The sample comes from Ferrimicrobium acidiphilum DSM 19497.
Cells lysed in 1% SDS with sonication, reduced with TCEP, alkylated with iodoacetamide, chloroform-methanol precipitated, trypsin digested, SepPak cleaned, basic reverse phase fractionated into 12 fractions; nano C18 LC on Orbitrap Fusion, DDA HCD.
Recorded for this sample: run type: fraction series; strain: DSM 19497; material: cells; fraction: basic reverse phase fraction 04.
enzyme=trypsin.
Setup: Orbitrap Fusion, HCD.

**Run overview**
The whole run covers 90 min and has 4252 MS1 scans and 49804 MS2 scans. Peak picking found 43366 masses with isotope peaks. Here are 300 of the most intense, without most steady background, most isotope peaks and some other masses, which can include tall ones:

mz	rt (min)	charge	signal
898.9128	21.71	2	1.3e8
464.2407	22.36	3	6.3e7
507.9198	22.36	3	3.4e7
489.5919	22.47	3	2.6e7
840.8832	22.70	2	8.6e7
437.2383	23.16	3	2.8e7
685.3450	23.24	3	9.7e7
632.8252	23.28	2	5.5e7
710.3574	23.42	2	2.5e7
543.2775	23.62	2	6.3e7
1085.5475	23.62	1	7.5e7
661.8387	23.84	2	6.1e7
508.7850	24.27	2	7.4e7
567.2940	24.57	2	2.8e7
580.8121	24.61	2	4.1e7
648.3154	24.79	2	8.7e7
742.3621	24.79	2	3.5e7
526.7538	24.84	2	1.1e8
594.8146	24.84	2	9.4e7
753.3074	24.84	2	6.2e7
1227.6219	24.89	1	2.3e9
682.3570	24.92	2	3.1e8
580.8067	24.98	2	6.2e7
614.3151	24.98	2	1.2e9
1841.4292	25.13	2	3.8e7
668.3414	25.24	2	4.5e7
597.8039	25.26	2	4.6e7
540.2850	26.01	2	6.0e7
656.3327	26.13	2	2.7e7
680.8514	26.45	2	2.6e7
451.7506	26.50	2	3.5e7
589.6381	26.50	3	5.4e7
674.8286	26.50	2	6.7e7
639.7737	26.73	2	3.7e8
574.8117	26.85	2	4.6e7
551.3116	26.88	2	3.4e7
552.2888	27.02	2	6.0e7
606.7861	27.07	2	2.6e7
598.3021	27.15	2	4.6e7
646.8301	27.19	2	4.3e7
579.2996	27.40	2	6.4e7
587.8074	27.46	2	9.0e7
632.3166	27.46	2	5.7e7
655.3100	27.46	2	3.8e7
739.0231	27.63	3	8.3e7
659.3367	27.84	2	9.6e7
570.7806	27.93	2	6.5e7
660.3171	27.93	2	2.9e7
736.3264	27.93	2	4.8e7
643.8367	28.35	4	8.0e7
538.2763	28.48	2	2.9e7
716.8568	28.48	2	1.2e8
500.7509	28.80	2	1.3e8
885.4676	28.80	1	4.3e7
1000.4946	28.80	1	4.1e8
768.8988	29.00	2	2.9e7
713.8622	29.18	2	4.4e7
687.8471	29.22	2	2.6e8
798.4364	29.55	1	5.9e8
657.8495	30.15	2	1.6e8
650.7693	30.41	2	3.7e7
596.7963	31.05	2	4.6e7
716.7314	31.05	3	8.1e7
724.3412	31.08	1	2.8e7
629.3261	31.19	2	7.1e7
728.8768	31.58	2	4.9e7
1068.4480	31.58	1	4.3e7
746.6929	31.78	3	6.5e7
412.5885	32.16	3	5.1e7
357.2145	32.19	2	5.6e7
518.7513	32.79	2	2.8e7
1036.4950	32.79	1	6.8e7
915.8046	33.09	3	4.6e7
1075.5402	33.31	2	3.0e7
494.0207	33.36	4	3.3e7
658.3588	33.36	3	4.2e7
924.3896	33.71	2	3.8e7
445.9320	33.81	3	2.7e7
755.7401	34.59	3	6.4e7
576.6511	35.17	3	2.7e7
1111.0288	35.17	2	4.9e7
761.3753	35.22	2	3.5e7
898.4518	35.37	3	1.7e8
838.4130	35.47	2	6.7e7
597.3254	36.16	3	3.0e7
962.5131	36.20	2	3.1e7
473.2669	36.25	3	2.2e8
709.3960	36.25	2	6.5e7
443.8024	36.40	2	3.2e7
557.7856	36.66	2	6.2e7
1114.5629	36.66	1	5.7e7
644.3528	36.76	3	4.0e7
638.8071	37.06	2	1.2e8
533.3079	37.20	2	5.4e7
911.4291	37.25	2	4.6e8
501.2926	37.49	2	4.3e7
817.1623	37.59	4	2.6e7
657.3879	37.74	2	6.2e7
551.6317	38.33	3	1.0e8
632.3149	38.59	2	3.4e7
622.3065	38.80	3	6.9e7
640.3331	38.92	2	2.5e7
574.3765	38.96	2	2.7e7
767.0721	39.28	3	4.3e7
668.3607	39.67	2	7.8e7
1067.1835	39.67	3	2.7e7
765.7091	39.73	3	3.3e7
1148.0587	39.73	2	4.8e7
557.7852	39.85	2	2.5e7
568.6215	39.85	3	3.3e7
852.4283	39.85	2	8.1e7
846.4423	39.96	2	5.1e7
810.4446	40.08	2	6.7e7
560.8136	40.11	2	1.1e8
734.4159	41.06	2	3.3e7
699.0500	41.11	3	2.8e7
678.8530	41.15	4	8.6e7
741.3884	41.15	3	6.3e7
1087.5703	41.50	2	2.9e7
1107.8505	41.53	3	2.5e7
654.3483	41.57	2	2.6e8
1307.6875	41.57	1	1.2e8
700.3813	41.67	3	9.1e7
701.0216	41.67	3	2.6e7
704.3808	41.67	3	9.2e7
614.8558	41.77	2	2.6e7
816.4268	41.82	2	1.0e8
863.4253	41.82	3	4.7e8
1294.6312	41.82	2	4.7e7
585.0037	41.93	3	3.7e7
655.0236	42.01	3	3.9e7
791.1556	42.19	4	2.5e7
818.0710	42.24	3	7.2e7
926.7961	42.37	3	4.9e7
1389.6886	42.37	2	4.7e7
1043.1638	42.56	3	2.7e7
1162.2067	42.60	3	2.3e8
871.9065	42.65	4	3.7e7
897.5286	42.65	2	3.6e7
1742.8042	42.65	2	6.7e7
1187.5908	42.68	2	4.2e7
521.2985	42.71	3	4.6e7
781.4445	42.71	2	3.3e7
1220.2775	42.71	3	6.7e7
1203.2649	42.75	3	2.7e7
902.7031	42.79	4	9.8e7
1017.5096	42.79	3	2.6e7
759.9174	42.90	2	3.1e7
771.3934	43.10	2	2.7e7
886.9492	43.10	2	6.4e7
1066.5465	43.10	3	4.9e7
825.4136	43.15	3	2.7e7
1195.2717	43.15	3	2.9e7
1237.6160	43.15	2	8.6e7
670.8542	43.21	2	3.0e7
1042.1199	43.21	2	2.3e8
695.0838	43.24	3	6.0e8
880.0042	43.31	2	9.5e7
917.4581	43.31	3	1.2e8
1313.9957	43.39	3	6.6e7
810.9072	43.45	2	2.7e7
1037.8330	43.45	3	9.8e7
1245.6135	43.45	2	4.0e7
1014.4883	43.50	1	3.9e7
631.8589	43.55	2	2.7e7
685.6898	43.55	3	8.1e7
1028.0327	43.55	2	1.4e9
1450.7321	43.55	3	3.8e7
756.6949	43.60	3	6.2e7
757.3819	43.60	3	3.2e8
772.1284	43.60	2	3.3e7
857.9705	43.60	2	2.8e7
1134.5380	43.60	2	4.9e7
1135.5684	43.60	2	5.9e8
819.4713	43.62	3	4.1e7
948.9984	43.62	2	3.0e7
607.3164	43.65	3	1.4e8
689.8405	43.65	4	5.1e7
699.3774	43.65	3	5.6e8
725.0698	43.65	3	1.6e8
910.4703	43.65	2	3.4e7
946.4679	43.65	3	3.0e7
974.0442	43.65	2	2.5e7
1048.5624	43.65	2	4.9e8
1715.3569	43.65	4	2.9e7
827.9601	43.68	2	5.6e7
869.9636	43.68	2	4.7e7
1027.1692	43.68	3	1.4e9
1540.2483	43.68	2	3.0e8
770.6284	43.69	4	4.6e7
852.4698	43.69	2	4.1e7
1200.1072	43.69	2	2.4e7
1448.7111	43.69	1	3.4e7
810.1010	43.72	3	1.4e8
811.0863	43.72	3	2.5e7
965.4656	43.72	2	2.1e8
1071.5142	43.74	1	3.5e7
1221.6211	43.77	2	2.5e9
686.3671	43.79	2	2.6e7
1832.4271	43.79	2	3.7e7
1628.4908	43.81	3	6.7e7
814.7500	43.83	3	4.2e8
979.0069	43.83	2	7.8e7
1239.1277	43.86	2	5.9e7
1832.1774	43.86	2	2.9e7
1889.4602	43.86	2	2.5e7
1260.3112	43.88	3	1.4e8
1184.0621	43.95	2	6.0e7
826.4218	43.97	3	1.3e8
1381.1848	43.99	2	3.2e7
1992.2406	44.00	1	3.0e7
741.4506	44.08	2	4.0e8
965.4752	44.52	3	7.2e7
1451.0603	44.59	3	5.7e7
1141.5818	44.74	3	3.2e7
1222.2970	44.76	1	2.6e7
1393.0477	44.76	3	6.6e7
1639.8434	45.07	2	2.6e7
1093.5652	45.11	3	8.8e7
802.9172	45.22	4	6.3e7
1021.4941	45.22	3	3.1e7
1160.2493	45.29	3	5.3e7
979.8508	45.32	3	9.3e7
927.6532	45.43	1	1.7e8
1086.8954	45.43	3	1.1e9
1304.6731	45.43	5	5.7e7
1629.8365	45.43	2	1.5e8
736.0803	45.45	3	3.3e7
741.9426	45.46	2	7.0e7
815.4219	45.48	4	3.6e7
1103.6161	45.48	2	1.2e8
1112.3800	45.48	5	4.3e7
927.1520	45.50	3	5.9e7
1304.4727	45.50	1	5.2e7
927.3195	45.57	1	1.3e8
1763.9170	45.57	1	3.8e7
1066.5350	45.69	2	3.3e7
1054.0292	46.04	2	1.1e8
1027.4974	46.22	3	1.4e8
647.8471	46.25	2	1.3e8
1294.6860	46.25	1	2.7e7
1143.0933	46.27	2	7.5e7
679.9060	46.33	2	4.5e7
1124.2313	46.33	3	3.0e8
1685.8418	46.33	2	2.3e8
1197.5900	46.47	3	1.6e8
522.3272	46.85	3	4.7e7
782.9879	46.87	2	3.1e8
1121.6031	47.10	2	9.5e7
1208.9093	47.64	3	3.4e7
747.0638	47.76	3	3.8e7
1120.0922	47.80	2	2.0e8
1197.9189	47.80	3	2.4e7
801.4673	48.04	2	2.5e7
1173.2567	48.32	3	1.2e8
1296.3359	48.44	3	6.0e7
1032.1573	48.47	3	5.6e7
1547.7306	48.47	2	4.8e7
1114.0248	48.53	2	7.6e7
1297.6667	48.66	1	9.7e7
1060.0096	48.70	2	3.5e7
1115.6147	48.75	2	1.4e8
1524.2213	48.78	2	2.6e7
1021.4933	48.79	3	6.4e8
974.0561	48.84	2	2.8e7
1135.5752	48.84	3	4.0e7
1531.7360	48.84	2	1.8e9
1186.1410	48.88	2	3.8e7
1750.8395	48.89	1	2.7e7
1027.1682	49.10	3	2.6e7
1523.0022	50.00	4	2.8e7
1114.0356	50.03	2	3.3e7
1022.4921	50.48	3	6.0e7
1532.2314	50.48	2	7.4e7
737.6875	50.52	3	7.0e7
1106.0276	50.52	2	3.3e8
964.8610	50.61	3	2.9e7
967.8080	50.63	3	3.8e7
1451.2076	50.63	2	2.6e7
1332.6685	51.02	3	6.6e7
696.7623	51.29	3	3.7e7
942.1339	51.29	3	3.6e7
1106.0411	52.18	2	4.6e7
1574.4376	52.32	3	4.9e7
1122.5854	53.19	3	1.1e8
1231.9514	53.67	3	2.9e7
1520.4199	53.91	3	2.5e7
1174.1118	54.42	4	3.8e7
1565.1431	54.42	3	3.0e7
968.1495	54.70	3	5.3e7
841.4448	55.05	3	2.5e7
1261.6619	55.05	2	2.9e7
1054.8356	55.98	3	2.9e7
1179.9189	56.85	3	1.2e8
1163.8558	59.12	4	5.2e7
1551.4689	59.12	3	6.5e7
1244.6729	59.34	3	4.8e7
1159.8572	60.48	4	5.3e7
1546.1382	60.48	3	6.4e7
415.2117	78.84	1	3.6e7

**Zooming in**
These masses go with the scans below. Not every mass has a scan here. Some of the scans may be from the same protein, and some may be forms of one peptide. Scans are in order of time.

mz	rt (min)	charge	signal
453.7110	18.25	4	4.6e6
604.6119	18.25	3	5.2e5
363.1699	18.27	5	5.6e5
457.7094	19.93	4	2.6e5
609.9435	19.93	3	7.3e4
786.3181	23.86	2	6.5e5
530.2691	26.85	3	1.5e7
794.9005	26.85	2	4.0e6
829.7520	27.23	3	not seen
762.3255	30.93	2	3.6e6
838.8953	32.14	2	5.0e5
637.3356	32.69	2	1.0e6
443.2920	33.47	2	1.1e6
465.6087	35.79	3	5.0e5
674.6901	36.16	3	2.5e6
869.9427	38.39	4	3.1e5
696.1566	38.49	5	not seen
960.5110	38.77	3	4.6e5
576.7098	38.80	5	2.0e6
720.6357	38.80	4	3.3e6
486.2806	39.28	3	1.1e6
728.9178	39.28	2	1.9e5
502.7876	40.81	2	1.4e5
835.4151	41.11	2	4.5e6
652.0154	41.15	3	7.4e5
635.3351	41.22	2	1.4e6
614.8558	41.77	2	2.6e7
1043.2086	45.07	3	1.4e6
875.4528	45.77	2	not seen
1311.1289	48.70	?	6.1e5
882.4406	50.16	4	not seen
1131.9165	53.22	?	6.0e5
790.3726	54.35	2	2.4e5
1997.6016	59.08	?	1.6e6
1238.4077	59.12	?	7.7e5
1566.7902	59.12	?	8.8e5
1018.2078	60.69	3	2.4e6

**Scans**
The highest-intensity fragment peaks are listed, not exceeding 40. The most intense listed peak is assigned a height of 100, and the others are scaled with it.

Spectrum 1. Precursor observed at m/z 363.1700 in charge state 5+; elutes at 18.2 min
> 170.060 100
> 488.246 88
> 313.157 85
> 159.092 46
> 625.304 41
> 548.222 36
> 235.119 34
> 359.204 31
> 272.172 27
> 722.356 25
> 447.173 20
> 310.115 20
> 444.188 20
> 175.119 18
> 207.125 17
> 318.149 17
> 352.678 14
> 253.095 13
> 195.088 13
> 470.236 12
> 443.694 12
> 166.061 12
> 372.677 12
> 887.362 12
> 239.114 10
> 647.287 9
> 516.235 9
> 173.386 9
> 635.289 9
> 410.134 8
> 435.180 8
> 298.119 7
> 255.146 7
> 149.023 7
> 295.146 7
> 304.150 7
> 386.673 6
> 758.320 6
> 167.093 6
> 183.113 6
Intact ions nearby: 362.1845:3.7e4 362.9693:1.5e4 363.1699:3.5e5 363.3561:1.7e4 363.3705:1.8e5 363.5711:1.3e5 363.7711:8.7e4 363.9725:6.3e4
Leading candidate: WQEVTHGHDPHESPR
Posterior probability: 99%
Annotation:
mz,ion
159.09,imm(W)
167.09,internal HG-CO
175.12,y1
195.09,internal HG
207.13,internal PH-CO
235.12,internal PH
239.11,internal TH
253.10,internal HD
255.15,y2-NH3
272.17,y2
298.12,b2-NH3
304.15,y5-H2O++
310.12,internal GHD
313.16,y5++
352.68,y6-H2O++
359.20,y3
444.19,b3
447.17,internal HGHD
470.24,y4-H2O
488.25,y4
516.24,y9++
625.30,y5
635.29,y11++
722.36,y6

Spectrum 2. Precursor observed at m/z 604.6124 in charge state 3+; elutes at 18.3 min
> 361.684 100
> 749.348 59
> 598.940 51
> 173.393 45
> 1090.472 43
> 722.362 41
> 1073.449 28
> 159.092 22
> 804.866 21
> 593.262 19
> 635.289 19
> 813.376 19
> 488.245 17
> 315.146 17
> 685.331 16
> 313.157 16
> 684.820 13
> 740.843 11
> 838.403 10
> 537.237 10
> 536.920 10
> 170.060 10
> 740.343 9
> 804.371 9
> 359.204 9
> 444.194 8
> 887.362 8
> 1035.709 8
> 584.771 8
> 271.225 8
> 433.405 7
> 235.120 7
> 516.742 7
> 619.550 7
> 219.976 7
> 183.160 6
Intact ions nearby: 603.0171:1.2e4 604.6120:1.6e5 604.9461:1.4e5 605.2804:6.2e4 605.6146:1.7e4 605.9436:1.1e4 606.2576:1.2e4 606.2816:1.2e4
The same neutral mass as scan 1, at another charge and at about the same time. Shared peaks include scan 1's b3, y3, y4, y5++, y6 and y11++.
Leading candidate: WQEVTHGHDPHESPR
Posterior probability: 99%
Annotation:
mz,ion
159.09,imm(W)
235.12,internal PH
313.16,y5++
315.15,b2
359.20,y3
361.68,y6++
444.19,b3
488.25,y4
584.77,y10++
598.94,p-NH3+++
635.29,y11++
684.82,y12++
722.36,y6
740.34,y13-H2O++
740.84,y13-NH3++
749.35,y13++
804.37,y14-H2O++
804.87,y14-NH3++
813.38,y14++
1073.45,b9-NH3
1090.47,b9

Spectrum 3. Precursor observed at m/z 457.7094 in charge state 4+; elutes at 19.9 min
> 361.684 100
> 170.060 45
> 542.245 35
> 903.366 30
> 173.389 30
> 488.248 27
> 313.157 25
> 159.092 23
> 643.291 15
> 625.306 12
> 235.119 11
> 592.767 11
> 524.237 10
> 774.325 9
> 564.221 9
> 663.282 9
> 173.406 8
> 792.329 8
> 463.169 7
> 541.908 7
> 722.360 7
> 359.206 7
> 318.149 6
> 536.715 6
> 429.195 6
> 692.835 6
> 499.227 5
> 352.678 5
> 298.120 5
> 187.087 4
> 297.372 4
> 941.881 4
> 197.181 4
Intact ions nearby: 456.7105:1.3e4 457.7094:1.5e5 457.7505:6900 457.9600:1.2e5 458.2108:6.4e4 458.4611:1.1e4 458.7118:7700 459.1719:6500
Relative to scan 2, this peptide measures about 15.99 Da heavier. Recurring here: that scan's y3, y4, y5++, y6 and y6++. Moved by the same mass, divided by the ion's charge: scan 2's y10++ to 592.77, y11++ to 643.29.
Leading candidate: WQEVTHGH[+15.9949]DPHESPR
Posterior probability: 65%
Close rivals: WQEVTH[+15.9949]GHDPHESPR (5%)
Annotation (best match):
mz,ion
159.09,imm(W)
235.12,internal PH
298.12,b2-NH3
313.16,y5++
352.68,y6-H2O++
359.21,y3
361.68,y6++
429.20,y11+++
463.17,internal HGH[+15.9949]D
488.25,y4
524.24,y9++
592.77,y10++
625.31,y5
643.29,y11++
722.36,y6

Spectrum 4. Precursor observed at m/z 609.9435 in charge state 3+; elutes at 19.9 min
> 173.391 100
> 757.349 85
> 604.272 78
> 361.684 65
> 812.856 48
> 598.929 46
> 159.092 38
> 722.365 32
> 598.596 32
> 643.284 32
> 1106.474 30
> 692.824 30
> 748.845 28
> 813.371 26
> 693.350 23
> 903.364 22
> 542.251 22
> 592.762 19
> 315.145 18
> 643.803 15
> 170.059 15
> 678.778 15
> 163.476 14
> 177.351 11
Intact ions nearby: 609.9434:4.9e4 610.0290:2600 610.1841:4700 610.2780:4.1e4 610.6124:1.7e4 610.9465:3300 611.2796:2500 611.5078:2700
Leading candidate: WQEVTH[+15.9949]GHDPHESPR
Posterior probability: 20%
Close rivals: WQEVTHGH[+15.9949]DPHESPR (20%)
Annotation (best match):
mz,ion
159.09,imm(W)
315.15,b2
361.68,y6++
592.76,y10++
604.27,p-NH3+++
643.28,y11++
692.82,y12++
722.37,y6
757.35,y13++
812.86,y14-NH3++
1106.47,b9

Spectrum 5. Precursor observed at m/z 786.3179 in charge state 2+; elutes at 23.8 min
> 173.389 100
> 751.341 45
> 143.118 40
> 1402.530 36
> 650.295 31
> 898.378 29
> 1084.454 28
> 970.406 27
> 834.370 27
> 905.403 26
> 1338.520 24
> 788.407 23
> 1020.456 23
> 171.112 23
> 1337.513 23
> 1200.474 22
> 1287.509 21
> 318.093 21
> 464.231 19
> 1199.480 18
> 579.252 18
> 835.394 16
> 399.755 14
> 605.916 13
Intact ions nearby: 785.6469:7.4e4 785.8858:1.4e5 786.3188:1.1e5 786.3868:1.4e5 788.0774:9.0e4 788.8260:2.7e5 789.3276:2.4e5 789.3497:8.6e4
Leading candidate: AVDSDDAM[+15.9949]TADW[+31.9898]AR
Posterior probability: 85%
Annotation:
mz,ion
143.12,a2
171.11,b2
318.09,internal DSD
464.23,y3
579.25,y4
650.30,y5
751.34,y6
898.38,y7
1084.45,y9
1199.48,y10
1200.47,y10 M+1

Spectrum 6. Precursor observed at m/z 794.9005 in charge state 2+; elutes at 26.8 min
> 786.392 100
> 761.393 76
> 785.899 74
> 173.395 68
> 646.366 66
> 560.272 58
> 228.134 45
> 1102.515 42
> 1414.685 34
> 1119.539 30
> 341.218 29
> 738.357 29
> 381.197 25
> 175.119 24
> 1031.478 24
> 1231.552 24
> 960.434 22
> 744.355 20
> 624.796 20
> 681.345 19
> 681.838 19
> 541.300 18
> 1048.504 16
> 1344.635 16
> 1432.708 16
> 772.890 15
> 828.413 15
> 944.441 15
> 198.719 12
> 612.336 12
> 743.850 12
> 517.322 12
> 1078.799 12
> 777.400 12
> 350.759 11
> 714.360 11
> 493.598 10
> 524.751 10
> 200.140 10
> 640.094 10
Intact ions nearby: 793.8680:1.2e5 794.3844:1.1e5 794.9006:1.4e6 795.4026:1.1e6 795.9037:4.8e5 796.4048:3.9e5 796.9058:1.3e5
Leading candidate: LNLEAATDDEVSRR
Posterior probability: 99%
Annotation:
mz,ion
175.12,y1
200.14,a2
228.13,b2
341.22,b3
517.32,y4
524.75,y9++
541.30,b5
560.27,y10++
612.34,b6
624.80,y11++
646.37,y5
681.35,y12++
738.36,y13++
744.36,y6-NH3
761.39,y6
785.90,p-H2O++
786.39,p-NH3++
828.41,b8
960.43,y8-NH3
1031.48,y9-NH3
1048.50,y9
1102.52,y10-NH3
1119.54,y10
1231.55,y11-NH3
1344.64,y12-NH3
1414.69,b13

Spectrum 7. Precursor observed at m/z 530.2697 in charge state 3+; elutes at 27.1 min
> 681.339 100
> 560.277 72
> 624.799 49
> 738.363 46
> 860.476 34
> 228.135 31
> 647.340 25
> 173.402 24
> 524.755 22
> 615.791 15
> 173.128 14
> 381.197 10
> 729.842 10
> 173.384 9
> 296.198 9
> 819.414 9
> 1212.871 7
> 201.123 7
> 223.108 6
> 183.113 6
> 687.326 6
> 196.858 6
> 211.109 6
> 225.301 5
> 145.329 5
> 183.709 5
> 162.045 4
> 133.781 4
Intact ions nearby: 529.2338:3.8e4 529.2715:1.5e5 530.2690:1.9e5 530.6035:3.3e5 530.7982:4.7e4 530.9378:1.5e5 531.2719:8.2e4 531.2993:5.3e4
The same neutral mass as scan 6, in a different charge state and at about the same time. Shared peaks include that scan's b2, y9++, y10++, y11++, y12++ and y13++.
Leading candidate: LNLEAATDDEVSRR
Posterior probability: 90%
Annotation:
mz,ion
211.11,b2-NH3
228.14,b2
381.20,y6++
524.76,y9++
560.28,y10++
615.79,y11-H2O++
624.80,y11++
681.34,y12++
729.84,y13-NH3++
738.36,y13++

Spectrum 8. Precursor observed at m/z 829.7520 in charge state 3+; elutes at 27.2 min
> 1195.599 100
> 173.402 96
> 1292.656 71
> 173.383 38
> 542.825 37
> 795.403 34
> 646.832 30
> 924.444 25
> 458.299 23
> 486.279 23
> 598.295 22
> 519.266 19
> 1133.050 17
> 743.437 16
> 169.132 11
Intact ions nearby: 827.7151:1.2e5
Leading candidate: HAEVIMALASTAAMIESC[+57.0215]ALEIR
Posterior probability: 60%
Annotation:
mz,ion
646.83,y11++
1195.60,b12
1292.66,y11

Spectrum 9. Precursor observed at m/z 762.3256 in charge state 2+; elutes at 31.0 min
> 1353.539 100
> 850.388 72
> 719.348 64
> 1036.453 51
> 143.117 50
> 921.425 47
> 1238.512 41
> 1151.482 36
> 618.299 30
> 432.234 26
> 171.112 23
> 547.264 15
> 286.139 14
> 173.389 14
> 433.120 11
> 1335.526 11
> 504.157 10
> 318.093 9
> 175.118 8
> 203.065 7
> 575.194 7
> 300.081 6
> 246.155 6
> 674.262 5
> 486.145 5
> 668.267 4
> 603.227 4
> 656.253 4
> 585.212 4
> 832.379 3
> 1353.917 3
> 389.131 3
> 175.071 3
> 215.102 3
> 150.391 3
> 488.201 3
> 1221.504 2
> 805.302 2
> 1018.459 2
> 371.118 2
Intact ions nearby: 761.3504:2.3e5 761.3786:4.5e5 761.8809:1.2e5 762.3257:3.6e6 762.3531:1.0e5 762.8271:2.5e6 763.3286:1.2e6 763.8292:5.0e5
Against scan 5, the neutral mass is about 47.98 Da lighter. Shared peaks include that scan's b2. Moved by the same mass: scan 5's y7 to 850.39, y9 to 1036.45, y10 to 1151.48.
Leading candidate: AVDSDDAMTADWAR
Posterior probability: 99%
Annotation:
mz,ion
143.12,a2
171.11,b2
175.07,internal DS-CO
175.12,y1
203.07,internal DS
215.10,internal VD
246.16,y2
286.14,b3
300.08,internal DSD-H2O
318.09,internal DSD
389.13,internal SDDA
432.23,y3
433.12,internal DSDD
488.20,b5
547.26,y4
585.21,b6-H2O
603.23,b6
618.30,y5
656.25,b7-H2O
668.27,y12-H2O++
674.26,b7
719.35,y6
805.30,b8
832.38,y7-H2O
850.39,y7
921.43,y8
1036.45,y9
1151.48,y10
1238.51,y11
1335.53,y12-H2O
1353.54,y12

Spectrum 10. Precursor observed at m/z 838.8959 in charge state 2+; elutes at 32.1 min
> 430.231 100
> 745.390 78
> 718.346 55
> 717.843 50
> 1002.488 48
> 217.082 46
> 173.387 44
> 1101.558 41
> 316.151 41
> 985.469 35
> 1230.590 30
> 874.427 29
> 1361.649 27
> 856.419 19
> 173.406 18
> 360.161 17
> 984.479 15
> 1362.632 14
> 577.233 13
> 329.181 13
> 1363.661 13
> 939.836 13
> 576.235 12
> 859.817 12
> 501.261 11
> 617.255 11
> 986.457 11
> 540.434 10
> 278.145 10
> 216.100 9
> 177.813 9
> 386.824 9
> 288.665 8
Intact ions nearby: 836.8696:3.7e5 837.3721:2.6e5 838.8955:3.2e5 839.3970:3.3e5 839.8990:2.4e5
Leading candidate: SEVMEVQEPFAPGQ[+0.9840]K
Posterior probability: 95%
Annotation:
mz,ion
217.08,b2
316.15,b3
360.16,internal EVM
430.23,y4
501.26,y5
576.24,b5
745.39,y7
856.42,y8-H2O
874.43,y8
984.48,y9-H2O
985.47,y9-NH3
1002.49,y9
1101.56,y10
1230.59,y11
1361.65,y12

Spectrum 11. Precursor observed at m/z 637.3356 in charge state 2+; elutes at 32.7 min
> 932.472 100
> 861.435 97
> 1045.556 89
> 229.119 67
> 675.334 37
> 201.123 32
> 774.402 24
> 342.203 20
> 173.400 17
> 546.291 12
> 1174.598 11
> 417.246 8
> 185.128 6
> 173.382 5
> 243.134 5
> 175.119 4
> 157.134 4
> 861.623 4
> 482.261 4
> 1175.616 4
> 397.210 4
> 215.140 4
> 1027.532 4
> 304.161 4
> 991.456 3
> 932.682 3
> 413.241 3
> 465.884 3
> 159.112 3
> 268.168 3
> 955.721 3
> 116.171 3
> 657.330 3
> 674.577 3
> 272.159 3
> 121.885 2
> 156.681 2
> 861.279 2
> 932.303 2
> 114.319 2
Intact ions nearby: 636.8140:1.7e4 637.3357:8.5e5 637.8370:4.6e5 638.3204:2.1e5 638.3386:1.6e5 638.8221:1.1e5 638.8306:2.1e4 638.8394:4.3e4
Leading candidate: VELASVEELER
Posterior probability: 99%
Annotation:
mz,ion
157.13,internal LA-CO
175.12,y1
185.13,internal LA
201.12,a2
215.14,internal EL-CO
229.12,b2
243.13,internal EL
272.16,internal LAS
304.16,y2
342.20,b3
413.24,b4
417.25,y3
482.26,b5-H2O
546.29,y4
675.33,y5
774.40,y6
861.44,y7
932.47,y8
1045.56,y9
1174.60,y10

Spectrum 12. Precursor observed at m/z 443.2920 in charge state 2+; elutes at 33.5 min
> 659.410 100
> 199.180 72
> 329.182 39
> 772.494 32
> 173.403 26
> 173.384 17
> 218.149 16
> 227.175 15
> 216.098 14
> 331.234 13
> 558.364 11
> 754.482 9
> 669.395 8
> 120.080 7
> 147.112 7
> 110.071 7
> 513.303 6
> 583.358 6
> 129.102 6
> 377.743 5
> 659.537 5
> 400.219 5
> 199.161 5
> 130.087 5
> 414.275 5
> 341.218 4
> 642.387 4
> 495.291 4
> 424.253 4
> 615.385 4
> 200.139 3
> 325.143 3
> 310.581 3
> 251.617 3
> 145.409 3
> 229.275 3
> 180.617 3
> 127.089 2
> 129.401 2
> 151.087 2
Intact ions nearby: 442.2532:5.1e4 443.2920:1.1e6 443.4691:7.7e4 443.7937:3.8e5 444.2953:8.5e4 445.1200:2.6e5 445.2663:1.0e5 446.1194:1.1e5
Leading candidate: LLTNLLAK
Posterior probability: 99%
Annotation:
mz,ion
129.10,y1-H2O
130.09,y1-NH3
147.11,y1
199.18,a2
200.14,y2-H2O
216.10,internal TN
218.15,y2
227.18,b2
329.18,internal LTN
331.23,y3
341.22,internal NLL
377.74,y7-H2O++
424.25,b4-H2O
558.36,y5
642.39,y6-NH3
659.41,y6
754.48,y7-H2O
772.49,y7

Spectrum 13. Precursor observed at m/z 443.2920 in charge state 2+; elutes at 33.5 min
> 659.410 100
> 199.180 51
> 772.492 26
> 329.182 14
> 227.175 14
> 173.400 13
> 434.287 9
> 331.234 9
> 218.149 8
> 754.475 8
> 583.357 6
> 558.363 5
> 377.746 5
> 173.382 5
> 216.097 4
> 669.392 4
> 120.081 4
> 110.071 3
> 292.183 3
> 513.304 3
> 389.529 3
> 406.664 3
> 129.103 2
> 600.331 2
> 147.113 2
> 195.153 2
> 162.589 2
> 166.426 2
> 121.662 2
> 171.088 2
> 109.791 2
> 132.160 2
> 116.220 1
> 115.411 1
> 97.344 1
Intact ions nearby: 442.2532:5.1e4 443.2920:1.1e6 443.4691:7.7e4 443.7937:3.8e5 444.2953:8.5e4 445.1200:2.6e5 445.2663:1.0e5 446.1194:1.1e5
The same precursor as scan 12 and at about the same time. The peaks in common include scan 12's b2, y1, y2, y3, y5, y6 and y7.
Leading candidate: LLTNLLAK
Posterior probability: 99%
Annotation:
mz,ion
129.10,y1-H2O
147.11,y1
199.18,a2
216.10,internal TN
218.15,y2
227.18,b2
329.18,internal LTN
331.23,y3
377.75,y7-H2O++
434.29,p-H2O++
558.36,y5
659.41,y6
754.48,y7-H2O
772.49,y7

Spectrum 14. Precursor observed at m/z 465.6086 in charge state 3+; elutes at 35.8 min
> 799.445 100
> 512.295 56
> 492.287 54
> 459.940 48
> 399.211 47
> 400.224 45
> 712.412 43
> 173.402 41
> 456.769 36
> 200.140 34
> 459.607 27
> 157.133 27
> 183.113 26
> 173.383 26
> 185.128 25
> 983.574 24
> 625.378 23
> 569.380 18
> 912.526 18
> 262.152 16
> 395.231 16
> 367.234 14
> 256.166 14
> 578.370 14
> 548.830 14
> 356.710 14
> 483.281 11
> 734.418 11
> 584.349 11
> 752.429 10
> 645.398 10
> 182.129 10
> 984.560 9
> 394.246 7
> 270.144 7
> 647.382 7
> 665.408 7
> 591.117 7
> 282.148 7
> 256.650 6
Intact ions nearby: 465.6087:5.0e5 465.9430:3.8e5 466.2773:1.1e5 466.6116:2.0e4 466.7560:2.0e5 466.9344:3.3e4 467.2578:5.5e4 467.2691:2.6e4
Leading candidate: QVALALSSLIHSR
Posterior probability: 99%
Annotation:
mz,ion
157.13,internal AL-CO
185.13,internal AL
200.14,a2
256.17,internal ALA
256.65,y4++
262.15,y2
282.15,b3-NH3
356.71,y6++
394.25,b4-H2O
395.23,b4-NH3
399.21,y3
400.22,y7++
456.77,y8++
459.61,p-H2O+++
483.28,y9-H2O++
492.29,y9++
512.30,y4
548.83,y10++
578.37,b6-H2O
584.35,y11++
625.38,y5
712.41,y6
752.43,b8-H2O
799.45,y7
912.53,y8
983.57,y9

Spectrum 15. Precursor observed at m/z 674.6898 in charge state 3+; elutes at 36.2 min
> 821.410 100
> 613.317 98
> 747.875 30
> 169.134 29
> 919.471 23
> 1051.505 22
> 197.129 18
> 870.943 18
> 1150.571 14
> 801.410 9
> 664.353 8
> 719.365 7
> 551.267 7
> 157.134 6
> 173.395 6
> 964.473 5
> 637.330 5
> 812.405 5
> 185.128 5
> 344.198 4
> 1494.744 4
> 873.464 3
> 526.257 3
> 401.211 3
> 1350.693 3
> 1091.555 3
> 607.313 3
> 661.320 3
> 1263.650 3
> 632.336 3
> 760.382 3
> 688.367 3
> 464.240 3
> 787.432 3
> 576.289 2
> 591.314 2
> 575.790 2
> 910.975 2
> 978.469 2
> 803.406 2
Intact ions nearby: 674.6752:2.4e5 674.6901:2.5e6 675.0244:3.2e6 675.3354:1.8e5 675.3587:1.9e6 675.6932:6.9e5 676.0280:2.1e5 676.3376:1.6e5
Leading candidate: LAPVFGSSLVSYHLSSTEK
Posterior probability: 99%
Annotation:
mz,ion
157.13,a2
169.13,internal PV-CO
185.13,b2
197.13,internal PV
344.20,internal PVF
401.21,y7++
464.24,y4
526.26,y9++
551.27,y5
575.79,y10++
576.29,y10++ M+1
613.32,y17+++
632.34,y11++
664.35,y6
719.37,y13++
747.88,y14++
801.41,y7
812.41,y15-H2O++
821.41,y15++
870.94,y16++
919.47,y17++
964.47,y8
1051.51,y9
1150.57,y10
1263.65,y11
1350.69,y12
1494.74,y14

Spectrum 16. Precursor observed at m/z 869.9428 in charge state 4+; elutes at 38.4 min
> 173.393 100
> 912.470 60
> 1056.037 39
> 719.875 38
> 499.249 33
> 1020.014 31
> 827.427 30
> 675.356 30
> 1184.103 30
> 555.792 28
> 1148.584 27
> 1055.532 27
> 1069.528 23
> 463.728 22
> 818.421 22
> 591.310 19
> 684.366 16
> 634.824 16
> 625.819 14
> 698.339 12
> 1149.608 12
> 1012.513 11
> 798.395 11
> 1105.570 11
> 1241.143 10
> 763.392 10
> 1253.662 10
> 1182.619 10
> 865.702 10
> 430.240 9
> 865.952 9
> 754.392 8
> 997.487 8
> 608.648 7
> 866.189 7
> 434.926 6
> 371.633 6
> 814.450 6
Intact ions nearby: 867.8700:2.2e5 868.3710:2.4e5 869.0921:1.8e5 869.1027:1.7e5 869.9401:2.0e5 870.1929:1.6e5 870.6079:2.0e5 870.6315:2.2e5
Leading candidate: FRDLEHQAIASVASQPC[+57.0215]TVLALGGGSLMHPGTR
Posterior probability: 99%
Annotation:
mz,ion
430.24,y4
463.73,b7++
499.25,b8++
555.79,b9++
591.31,b10++
608.65,y18+++
625.82,b11-H2O++
634.82,b11++
675.36,b12-H2O++
684.37,b12++
698.34,y6
719.88,b13++
754.39,b14-H2O++
763.39,b14++
798.40,b6
818.42,b15-H2O++
827.43,b15++
865.70,p-NH3++++
865.95,p-NH3++++ M+1
912.47,y18++
997.49,b8
1012.51,y10
1020.01,y20++
1055.53,y21++
1056.04,b19++
1069.53,y11
1148.58,y23++
1182.62,y12
1184.10,y24++
1253.66,y13

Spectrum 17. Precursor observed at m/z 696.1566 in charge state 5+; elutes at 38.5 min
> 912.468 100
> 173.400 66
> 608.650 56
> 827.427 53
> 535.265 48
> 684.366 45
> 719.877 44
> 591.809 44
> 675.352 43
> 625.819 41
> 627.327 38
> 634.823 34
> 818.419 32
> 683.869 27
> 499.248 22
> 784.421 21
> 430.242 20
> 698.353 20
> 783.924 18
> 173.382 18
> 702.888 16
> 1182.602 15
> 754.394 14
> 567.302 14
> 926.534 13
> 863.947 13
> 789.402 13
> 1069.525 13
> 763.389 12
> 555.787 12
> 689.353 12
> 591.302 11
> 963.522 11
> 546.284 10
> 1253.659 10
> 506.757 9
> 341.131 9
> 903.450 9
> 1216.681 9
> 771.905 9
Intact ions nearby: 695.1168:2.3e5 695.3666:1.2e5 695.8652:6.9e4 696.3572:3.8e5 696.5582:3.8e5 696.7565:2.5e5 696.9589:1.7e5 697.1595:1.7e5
Same neutral mass as scan 16, at another charge and at about the same time. The peaks in common include that scan's b15++, y4, y6, y11, y12, y13, y18++ and y18+++.
Leading candidate: FRDLEHQAIASVASQPC[+57.0215]TVLALGGGSLMHPGTR
Posterior probability: 99%
Annotation:
mz,ion
430.24,y4
499.25,b8++
506.76,y10++
535.27,y11++
555.79,b9++
567.30,y5
591.30,b10++
591.81,y12++
608.65,y18+++
625.82,b11-H2O++
627.33,y13++
634.82,b11++
675.35,b12-H2O++
683.87,y14++
684.37,b12++
698.35,y6
719.88,b13++
754.39,b14-H2O++
763.39,b14++
783.92,y16++
784.42,y16++ M+1
818.42,b15-H2O++
827.43,b15++
863.95,y17++
903.45,y18-H2O++
912.47,y18++
1069.53,y11
1182.60,y12
1253.66,y13

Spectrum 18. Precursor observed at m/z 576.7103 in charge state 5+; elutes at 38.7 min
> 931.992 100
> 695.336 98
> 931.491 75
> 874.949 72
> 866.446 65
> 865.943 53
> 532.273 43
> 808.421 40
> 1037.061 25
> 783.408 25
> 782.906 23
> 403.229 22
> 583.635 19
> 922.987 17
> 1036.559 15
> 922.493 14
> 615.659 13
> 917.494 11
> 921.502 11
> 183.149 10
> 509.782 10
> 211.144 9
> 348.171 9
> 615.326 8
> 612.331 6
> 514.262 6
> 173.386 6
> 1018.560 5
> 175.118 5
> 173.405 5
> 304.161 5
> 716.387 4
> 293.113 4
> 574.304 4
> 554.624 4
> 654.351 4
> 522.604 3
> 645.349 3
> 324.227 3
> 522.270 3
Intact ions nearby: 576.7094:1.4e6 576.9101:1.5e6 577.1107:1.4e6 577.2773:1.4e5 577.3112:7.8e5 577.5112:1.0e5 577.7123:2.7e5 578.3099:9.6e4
Leading candidate: AVHSLHAYFIRPGDPSIPLLYEVER
Posterior probability: 99%
Annotation:
mz,ion
175.12,y1
183.15,internal IP-CO
211.14,internal IP
293.11,internal YE
304.16,y2
324.23,internal IPL
348.17,y5++
403.23,y3
509.78,y8++
514.26,y4-H2O
522.27,b14+++
522.60,b14+++ M+1
532.27,y4
554.62,b15+++
583.64,b16+++
645.35,b6
695.34,y5
716.39,b7
782.91,b14++
783.41,b14++ M+1
808.42,y6
865.94,b16-H2O++
866.45,b16-H2O++ M+1
874.95,b16++
921.50,y7
922.49,b17-H2O++
922.99,b17-H2O++ M+1
931.49,b17++
931.99,b17++ M+1
1018.56,y8
1036.56,b19++
1037.06,b19++ M+1

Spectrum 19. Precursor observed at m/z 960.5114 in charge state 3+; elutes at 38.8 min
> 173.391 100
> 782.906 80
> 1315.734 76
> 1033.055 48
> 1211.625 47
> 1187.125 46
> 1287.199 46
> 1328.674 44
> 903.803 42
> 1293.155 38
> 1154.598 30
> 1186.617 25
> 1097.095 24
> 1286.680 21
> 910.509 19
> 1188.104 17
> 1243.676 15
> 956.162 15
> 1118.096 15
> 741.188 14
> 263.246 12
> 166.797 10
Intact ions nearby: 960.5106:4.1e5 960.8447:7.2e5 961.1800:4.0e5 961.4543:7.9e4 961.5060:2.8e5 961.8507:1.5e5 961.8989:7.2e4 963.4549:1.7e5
Leading candidate: AVHSLHAYFIRPGDPSIPLLYEVER
Posterior probability: 60%
Annotation:
mz,ion
782.91,b14++
1118.10,y19++
1186.62,y20++
1187.13,y20++ M+1
1286.68,y22++
1315.73,y11

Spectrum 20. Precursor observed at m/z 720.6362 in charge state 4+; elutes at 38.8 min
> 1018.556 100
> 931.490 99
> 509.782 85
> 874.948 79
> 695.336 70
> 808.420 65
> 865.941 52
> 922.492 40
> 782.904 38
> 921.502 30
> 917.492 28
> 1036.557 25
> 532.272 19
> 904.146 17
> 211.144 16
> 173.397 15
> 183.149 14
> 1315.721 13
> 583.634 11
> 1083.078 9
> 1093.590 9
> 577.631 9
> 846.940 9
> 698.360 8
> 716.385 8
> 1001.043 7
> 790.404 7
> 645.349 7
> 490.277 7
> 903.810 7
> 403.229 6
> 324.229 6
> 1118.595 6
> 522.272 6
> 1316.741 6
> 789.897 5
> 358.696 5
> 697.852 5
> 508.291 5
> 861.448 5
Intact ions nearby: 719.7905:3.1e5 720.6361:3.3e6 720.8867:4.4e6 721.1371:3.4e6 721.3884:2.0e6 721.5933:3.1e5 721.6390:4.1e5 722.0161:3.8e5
Same neutral mass as scan 18, in a different charge state and at about the same time. Recurring here: scan 18's b19++, y3, y4, y5, y6, y7, y8 and y8++.
Leading candidate: AVHSLHAYFIRPGDPSIPLLYEVER
Posterior probability: 99%
Annotation:
mz,ion
183.15,internal IP-CO
211.14,internal IP
324.23,internal IPL
358.70,b7++
403.23,y3
490.28,b5-H2O
508.29,b5
509.78,y8++
522.27,b14+++
532.27,y4
583.63,b16+++
645.35,b6
695.34,y5
716.39,b7
782.90,b14++
790.40,y6-H2O
808.42,y6
865.94,b16-H2O++
874.95,b16++
903.81,y23+++
904.15,y23+++ M+1
921.50,y7
922.49,b17-H2O++
931.49,b17++
1001.04,y17++
1018.56,y8
1036.56,b19++
1315.72,y11

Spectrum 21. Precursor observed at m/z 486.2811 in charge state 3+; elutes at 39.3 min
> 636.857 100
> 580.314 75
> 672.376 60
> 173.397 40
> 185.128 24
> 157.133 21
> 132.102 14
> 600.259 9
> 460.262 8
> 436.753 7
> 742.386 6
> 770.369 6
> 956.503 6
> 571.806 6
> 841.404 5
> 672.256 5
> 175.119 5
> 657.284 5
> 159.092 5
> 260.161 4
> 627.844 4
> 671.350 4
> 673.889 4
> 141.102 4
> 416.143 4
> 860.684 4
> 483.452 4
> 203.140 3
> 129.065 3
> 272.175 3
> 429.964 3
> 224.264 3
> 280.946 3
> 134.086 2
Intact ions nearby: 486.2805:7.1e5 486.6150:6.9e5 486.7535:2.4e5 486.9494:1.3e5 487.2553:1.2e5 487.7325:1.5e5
Leading candidate: LALWTLALDRER
Posterior probability: 99%
Annotation:
mz,ion
157.13,a2
159.09,imm(W)
175.12,y1
185.13,b2
436.75,y7++
460.26,y3
571.81,y9-NH3++
580.31,y9++
636.86,y10++
671.35,y5-NH3
672.38,y11++
742.39,y6-NH3

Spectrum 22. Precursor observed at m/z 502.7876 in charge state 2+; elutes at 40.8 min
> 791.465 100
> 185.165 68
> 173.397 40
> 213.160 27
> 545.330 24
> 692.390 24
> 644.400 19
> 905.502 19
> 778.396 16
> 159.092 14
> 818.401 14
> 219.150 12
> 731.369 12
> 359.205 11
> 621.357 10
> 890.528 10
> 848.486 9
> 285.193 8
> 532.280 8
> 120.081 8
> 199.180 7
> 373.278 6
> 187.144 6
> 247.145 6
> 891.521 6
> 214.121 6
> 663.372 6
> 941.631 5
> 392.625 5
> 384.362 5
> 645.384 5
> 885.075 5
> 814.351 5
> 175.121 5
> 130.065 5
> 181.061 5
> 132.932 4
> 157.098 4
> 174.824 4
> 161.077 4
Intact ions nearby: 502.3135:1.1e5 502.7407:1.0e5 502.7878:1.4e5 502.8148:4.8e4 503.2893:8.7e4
Leading candidate: VGGVAWLFR
Posterior probability: 99%
Annotation:
mz,ion
120.08,imm(F)
157.10,b2
159.09,imm(W)
175.12,y1
214.12,b3
621.36,y4
692.39,y5
791.47,y6
848.49,y7
905.50,y8

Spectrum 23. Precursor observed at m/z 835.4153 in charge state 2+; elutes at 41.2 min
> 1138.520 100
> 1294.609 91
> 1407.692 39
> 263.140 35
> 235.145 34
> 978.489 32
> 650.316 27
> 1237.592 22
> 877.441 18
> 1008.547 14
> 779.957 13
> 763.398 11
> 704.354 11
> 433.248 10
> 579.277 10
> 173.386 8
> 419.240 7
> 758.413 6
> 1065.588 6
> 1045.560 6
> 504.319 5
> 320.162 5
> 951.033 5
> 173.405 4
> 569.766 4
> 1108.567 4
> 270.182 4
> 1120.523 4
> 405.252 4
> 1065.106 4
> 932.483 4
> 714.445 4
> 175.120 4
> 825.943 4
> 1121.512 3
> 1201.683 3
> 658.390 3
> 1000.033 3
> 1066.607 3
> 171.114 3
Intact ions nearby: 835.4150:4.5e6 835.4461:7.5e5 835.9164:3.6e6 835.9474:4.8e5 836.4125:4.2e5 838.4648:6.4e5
Leading candidate: YVIGVC[+57.0215]TNIAC[+57.0215]MLR
Posterior probability: 99%
Annotation:
mz,ion
171.11,internal IG
175.12,y1
235.15,a2
263.14,b2
270.18,internal VIG
405.25,a4
433.25,b4
569.77,y9++
579.28,y4
650.32,y5
704.35,y12++
763.40,y6
877.44,y7
978.49,y8
1138.52,y9
1237.59,y10
1294.61,y11
1407.69,y12

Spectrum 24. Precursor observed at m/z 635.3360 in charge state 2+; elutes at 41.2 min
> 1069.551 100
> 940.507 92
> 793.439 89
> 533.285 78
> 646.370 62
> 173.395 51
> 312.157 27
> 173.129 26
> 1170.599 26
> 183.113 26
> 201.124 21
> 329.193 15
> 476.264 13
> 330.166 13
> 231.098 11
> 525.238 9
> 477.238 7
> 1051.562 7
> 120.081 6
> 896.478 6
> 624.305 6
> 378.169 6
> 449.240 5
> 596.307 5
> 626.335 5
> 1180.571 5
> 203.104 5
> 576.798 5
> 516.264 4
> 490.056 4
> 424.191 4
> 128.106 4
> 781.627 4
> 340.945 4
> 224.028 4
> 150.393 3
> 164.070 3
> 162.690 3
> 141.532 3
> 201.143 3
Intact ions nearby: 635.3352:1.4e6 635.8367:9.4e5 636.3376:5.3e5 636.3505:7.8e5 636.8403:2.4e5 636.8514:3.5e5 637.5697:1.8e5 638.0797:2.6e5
Leading candidate: VTEFFIGFGPR
Posterior probability: 99%
Annotation:
mz,ion
120.08,imm(F)
173.13,a2
183.11,b2-H2O
201.12,b2
203.10,internal TE-CO
231.10,internal TE
312.16,b3-H2O
329.19,y3
330.17,b3
378.17,internal TEF
424.19,internal EFF
449.24,a4
476.26,y4
477.24,b4
525.24,internal TEFF
533.29,y5
576.80,y10-H2O++
596.31,a5
624.31,b5
626.34,p-H2O++
646.37,y6
793.44,y7
940.51,y8
1069.55,y9
1170.60,y10

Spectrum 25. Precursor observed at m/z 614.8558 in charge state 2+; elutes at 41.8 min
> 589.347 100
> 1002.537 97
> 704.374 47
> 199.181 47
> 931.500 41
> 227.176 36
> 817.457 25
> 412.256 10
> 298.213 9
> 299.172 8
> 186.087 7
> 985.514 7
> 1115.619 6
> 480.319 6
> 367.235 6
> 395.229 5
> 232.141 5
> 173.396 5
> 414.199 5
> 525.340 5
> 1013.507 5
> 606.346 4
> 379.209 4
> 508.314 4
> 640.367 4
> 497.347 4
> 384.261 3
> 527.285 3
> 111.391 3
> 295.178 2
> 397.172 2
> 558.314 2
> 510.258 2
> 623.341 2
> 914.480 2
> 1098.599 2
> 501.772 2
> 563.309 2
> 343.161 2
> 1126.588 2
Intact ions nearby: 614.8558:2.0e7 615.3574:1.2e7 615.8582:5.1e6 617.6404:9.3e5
Leading candidate: LLANLDPLFGR
Posterior probability: 99%
Annotation:
mz,ion
186.09,internal AN
199.18,a2
227.18,b2
232.14,y2
295.18,y5++
298.21,b3
299.17,internal LAN
343.16,internal NLD
379.21,y3
384.26,a4
395.23,b4-NH3
412.26,b4
414.20,internal ANLD
497.35,a5
501.77,y9++
508.31,b5-NH3
525.34,b5
558.31,y10++
589.35,y5
606.35,p-NH3++
623.34,b6-NH3
640.37,b6
704.37,y6
817.46,y7
914.48,y8-NH3
931.50,y8
985.51,y9-NH3
1002.54,y9
1098.60,y10-NH3
1115.62,y10

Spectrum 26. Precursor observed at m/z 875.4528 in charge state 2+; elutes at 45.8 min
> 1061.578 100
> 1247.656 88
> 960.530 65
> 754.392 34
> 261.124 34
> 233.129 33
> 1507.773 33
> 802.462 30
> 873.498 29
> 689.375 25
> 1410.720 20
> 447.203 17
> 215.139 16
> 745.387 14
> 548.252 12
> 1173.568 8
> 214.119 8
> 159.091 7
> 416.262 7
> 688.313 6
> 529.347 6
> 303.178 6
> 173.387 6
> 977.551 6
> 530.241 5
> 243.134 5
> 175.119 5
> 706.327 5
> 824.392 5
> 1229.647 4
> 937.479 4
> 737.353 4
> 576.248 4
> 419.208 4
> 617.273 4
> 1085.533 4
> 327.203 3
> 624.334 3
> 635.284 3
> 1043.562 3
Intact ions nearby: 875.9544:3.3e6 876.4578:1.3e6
Leading candidate: EIPYWTSAIC[+57.0215]LLQR
Posterior probability: 99%
Annotation:
mz,ion
159.09,imm(W)
175.12,y1
215.14,a2
233.13,internal PY-CO
243.13,b2
261.12,internal PY
303.18,y2
416.26,y3
447.20,internal PYW
529.35,y4
548.25,internal PYWT
624.33,y10++
635.28,internal PYWTS
689.38,y5
745.39,y12-H2O++
754.39,y12++
802.46,y6
873.50,y7
960.53,y8
1043.56,y9-H2O
1061.58,y9
1229.65,y10-H2O
1247.66,y10
1410.72,y11
1507.77,y12

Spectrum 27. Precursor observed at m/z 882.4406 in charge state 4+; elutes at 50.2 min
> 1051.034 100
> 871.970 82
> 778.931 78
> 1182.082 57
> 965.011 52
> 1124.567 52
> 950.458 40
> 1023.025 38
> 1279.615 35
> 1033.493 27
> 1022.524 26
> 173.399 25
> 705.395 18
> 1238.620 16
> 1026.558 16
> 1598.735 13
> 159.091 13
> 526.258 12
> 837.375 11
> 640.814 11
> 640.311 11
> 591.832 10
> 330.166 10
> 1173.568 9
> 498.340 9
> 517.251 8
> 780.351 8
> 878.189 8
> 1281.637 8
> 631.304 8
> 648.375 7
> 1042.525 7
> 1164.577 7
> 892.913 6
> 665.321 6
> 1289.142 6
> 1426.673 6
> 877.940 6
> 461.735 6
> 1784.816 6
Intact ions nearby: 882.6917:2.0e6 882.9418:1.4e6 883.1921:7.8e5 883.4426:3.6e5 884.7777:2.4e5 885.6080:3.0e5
Leading candidate: AEVDHLDGLTLDFGDWWFNLRPSNTEPLLR
Posterior probability: 99%
Annotation:
mz,ion
159.09,imm(W)
330.17,internal TLD
498.34,y4
517.25,b10-H2O++
526.26,b10++
591.83,y10++
631.30,b12-H2O++
640.31,b12++
640.81,b12++ M+1
648.38,y11++
665.32,b6
705.40,y12++
778.93,y13++
780.35,b7
837.38,b8
871.97,y14++
877.94,p-H2O++++
878.19,p-NH3++++
892.91,b16++
950.46,b9
965.01,y15++
1022.52,y16++
1023.03,y16++ M+1
1026.56,y9
1033.49,b10-H2O
1042.53,y17-NH3++
1051.03,y17++
1124.57,y18++
1173.57,y19-NH3++
1182.08,y19++
1238.62,y20++
1279.62,b12
1289.14,y21++
1426.67,b13
1598.74,b15
1784.82,b16

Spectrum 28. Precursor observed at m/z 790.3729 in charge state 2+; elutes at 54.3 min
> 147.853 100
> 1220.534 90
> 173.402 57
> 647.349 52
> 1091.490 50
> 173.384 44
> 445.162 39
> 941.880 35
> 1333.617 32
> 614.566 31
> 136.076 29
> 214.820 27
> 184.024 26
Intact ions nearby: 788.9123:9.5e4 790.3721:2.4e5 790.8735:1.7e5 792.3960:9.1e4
Leading candidate: GAYELLEDAEEILD
Posterior probability: 70%
Annotation:
mz,ion
136.08,imm(Y)
647.35,b6
1091.49,b10
1220.53,b11
1333.62,b12

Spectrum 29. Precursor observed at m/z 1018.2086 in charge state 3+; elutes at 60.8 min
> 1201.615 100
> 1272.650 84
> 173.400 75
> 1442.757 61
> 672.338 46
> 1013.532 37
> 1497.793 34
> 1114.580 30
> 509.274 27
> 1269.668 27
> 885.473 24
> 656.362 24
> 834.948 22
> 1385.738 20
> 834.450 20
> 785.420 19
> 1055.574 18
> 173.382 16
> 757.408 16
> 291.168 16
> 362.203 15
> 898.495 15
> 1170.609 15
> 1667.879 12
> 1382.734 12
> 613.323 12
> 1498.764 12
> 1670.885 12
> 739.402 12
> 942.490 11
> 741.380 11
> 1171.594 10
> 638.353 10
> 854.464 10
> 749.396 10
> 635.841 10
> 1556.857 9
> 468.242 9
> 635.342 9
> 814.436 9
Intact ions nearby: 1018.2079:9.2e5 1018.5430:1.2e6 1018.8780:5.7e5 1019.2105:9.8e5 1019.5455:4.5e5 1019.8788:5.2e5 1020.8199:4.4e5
Leading candidate: AALTEGLTGAGIDVIDLGLASTDLLYFASGK
Posterior probability: 99%
Annotation:
mz,ion
291.17,y3
362.20,y4
468.24,b5-H2O
509.27,y5
638.35,b7-H2O
656.36,b7
672.34,y6
739.40,b8-H2O
757.41,b8
785.42,y7
814.44,b9
885.47,b10
898.50,y8
942.49,b11
1013.53,y9
1055.57,b12
1114.58,y10
1170.61,b13
1201.62,y11
1269.67,b14
1272.65,y12
1382.73,b15
1385.74,y13
1442.76,y14
1497.79,b16
1667.88,b18
1670.89,y16

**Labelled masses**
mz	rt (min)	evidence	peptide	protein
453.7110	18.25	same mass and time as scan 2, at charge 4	WQEVTHGHDPHESPR	nuoL
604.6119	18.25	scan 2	WQEVTHGHDPHESPR	nuoL
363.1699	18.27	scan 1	WQEVTHGHDPHESPR	nuoL
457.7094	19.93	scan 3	WQEVTHGH[+15.9949]DPHESPR (uncertain)	nuoL, if the peptide is right
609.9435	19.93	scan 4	WQEVTH[+15.9949]GHDPHESPR (only a guess)	nuoL, if the peptide is right
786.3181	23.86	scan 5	AVDSDDAM[+15.9949]TADW[+31.9898]AR	guaA
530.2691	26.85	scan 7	LNLEAATDDEVSRR	algC
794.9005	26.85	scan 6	LNLEAATDDEVSRR	algC
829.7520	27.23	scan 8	HAEVIMALASTAAMIESC[+57.0215]ALEIR (uncertain)	purB, if the peptide is right
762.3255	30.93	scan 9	AVDSDDAMTADWAR	guaA
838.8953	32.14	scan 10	SEVMEVQEPFAPGQ[+0.9840]K	purB
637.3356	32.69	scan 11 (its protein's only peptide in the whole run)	VELASVEELER	murB (rests on one peptide)
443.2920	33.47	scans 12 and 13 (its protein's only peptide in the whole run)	LLTNLLAK	addB (rests on one peptide)
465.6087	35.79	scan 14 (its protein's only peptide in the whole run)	QVALALSSLIHSR	VWFA domain-containing protein (A0A0D8FTX2) (rests on one peptide)
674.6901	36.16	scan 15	LAPVFGSSLVSYHLSSTEK	nuoL
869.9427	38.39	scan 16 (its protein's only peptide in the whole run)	FRDLEHQAIASVASQPC[+57.0215]TVLALGGGSLMHPGTR	aroK3 (rests on one peptide)
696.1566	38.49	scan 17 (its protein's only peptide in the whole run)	FRDLEHQAIASVASQPC[+57.0215]TVLALGGGSLMHPGTR	aroK3 (rests on one peptide)
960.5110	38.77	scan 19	AVHSLHAYFIRPGDPSIPLLYEVER (uncertain)	tesB, if the peptide is right
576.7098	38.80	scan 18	AVHSLHAYFIRPGDPSIPLLYEVER	tesB
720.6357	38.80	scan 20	AVHSLHAYFIRPGDPSIPLLYEVER	tesB
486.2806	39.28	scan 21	LALWTLALDRER	purB
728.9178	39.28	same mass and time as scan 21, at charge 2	LALWTLALDRER	purB
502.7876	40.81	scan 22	VGGVAWLFR	nuoL
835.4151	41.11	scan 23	YVIGVC[+57.0215]TNIAC[+57.0215]MLR	nuoE
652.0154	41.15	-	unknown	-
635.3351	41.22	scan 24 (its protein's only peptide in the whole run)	VTEFFIGFGPR	rip1 (rests on one peptide)
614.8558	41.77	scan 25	LLANLDPLFGR	purB
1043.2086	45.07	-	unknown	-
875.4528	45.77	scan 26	EIPYWTSAIC[+57.0215]LLQR	suhB3
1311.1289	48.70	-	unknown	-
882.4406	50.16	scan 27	AEVDHLDGLTLDFGDWWFNLRPSNTEPLLR	algC
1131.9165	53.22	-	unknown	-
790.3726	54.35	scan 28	GAYELLEDAEEILD (uncertain)	nuoE, if the peptide is right
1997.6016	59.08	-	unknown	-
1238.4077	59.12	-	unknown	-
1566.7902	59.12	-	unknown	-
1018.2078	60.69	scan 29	AALTEGLTGAGIDVIDLGLASTDLLYFASGK	algC

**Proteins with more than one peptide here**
- Scans 1, 2, 15 and 22: 3 peptides of NADH-quinone oxidoreductase subunit L (nuoL, A0A0D8FYQ5). These scans cover residues 440-454, 487-505 and 579-587 of its 625 residues. Scans 3 and 4 may belong here too.
- Scans 6, 7, 27 and 29: 3 peptides of Phosphomannomutase/phosphoglucomutase (algC, A0A0D8FVV0). These scans cover residues 54-84 and 393-436 of its 453 residues.
- Scans 10, 21 and 25: 3 peptides of Adenylosuccinate lyase (purB, A0A0D8FWF8). These scans cover residues 159-170, 250-264 and 419-429 of its 442 residues. Scan 8 may belong here too.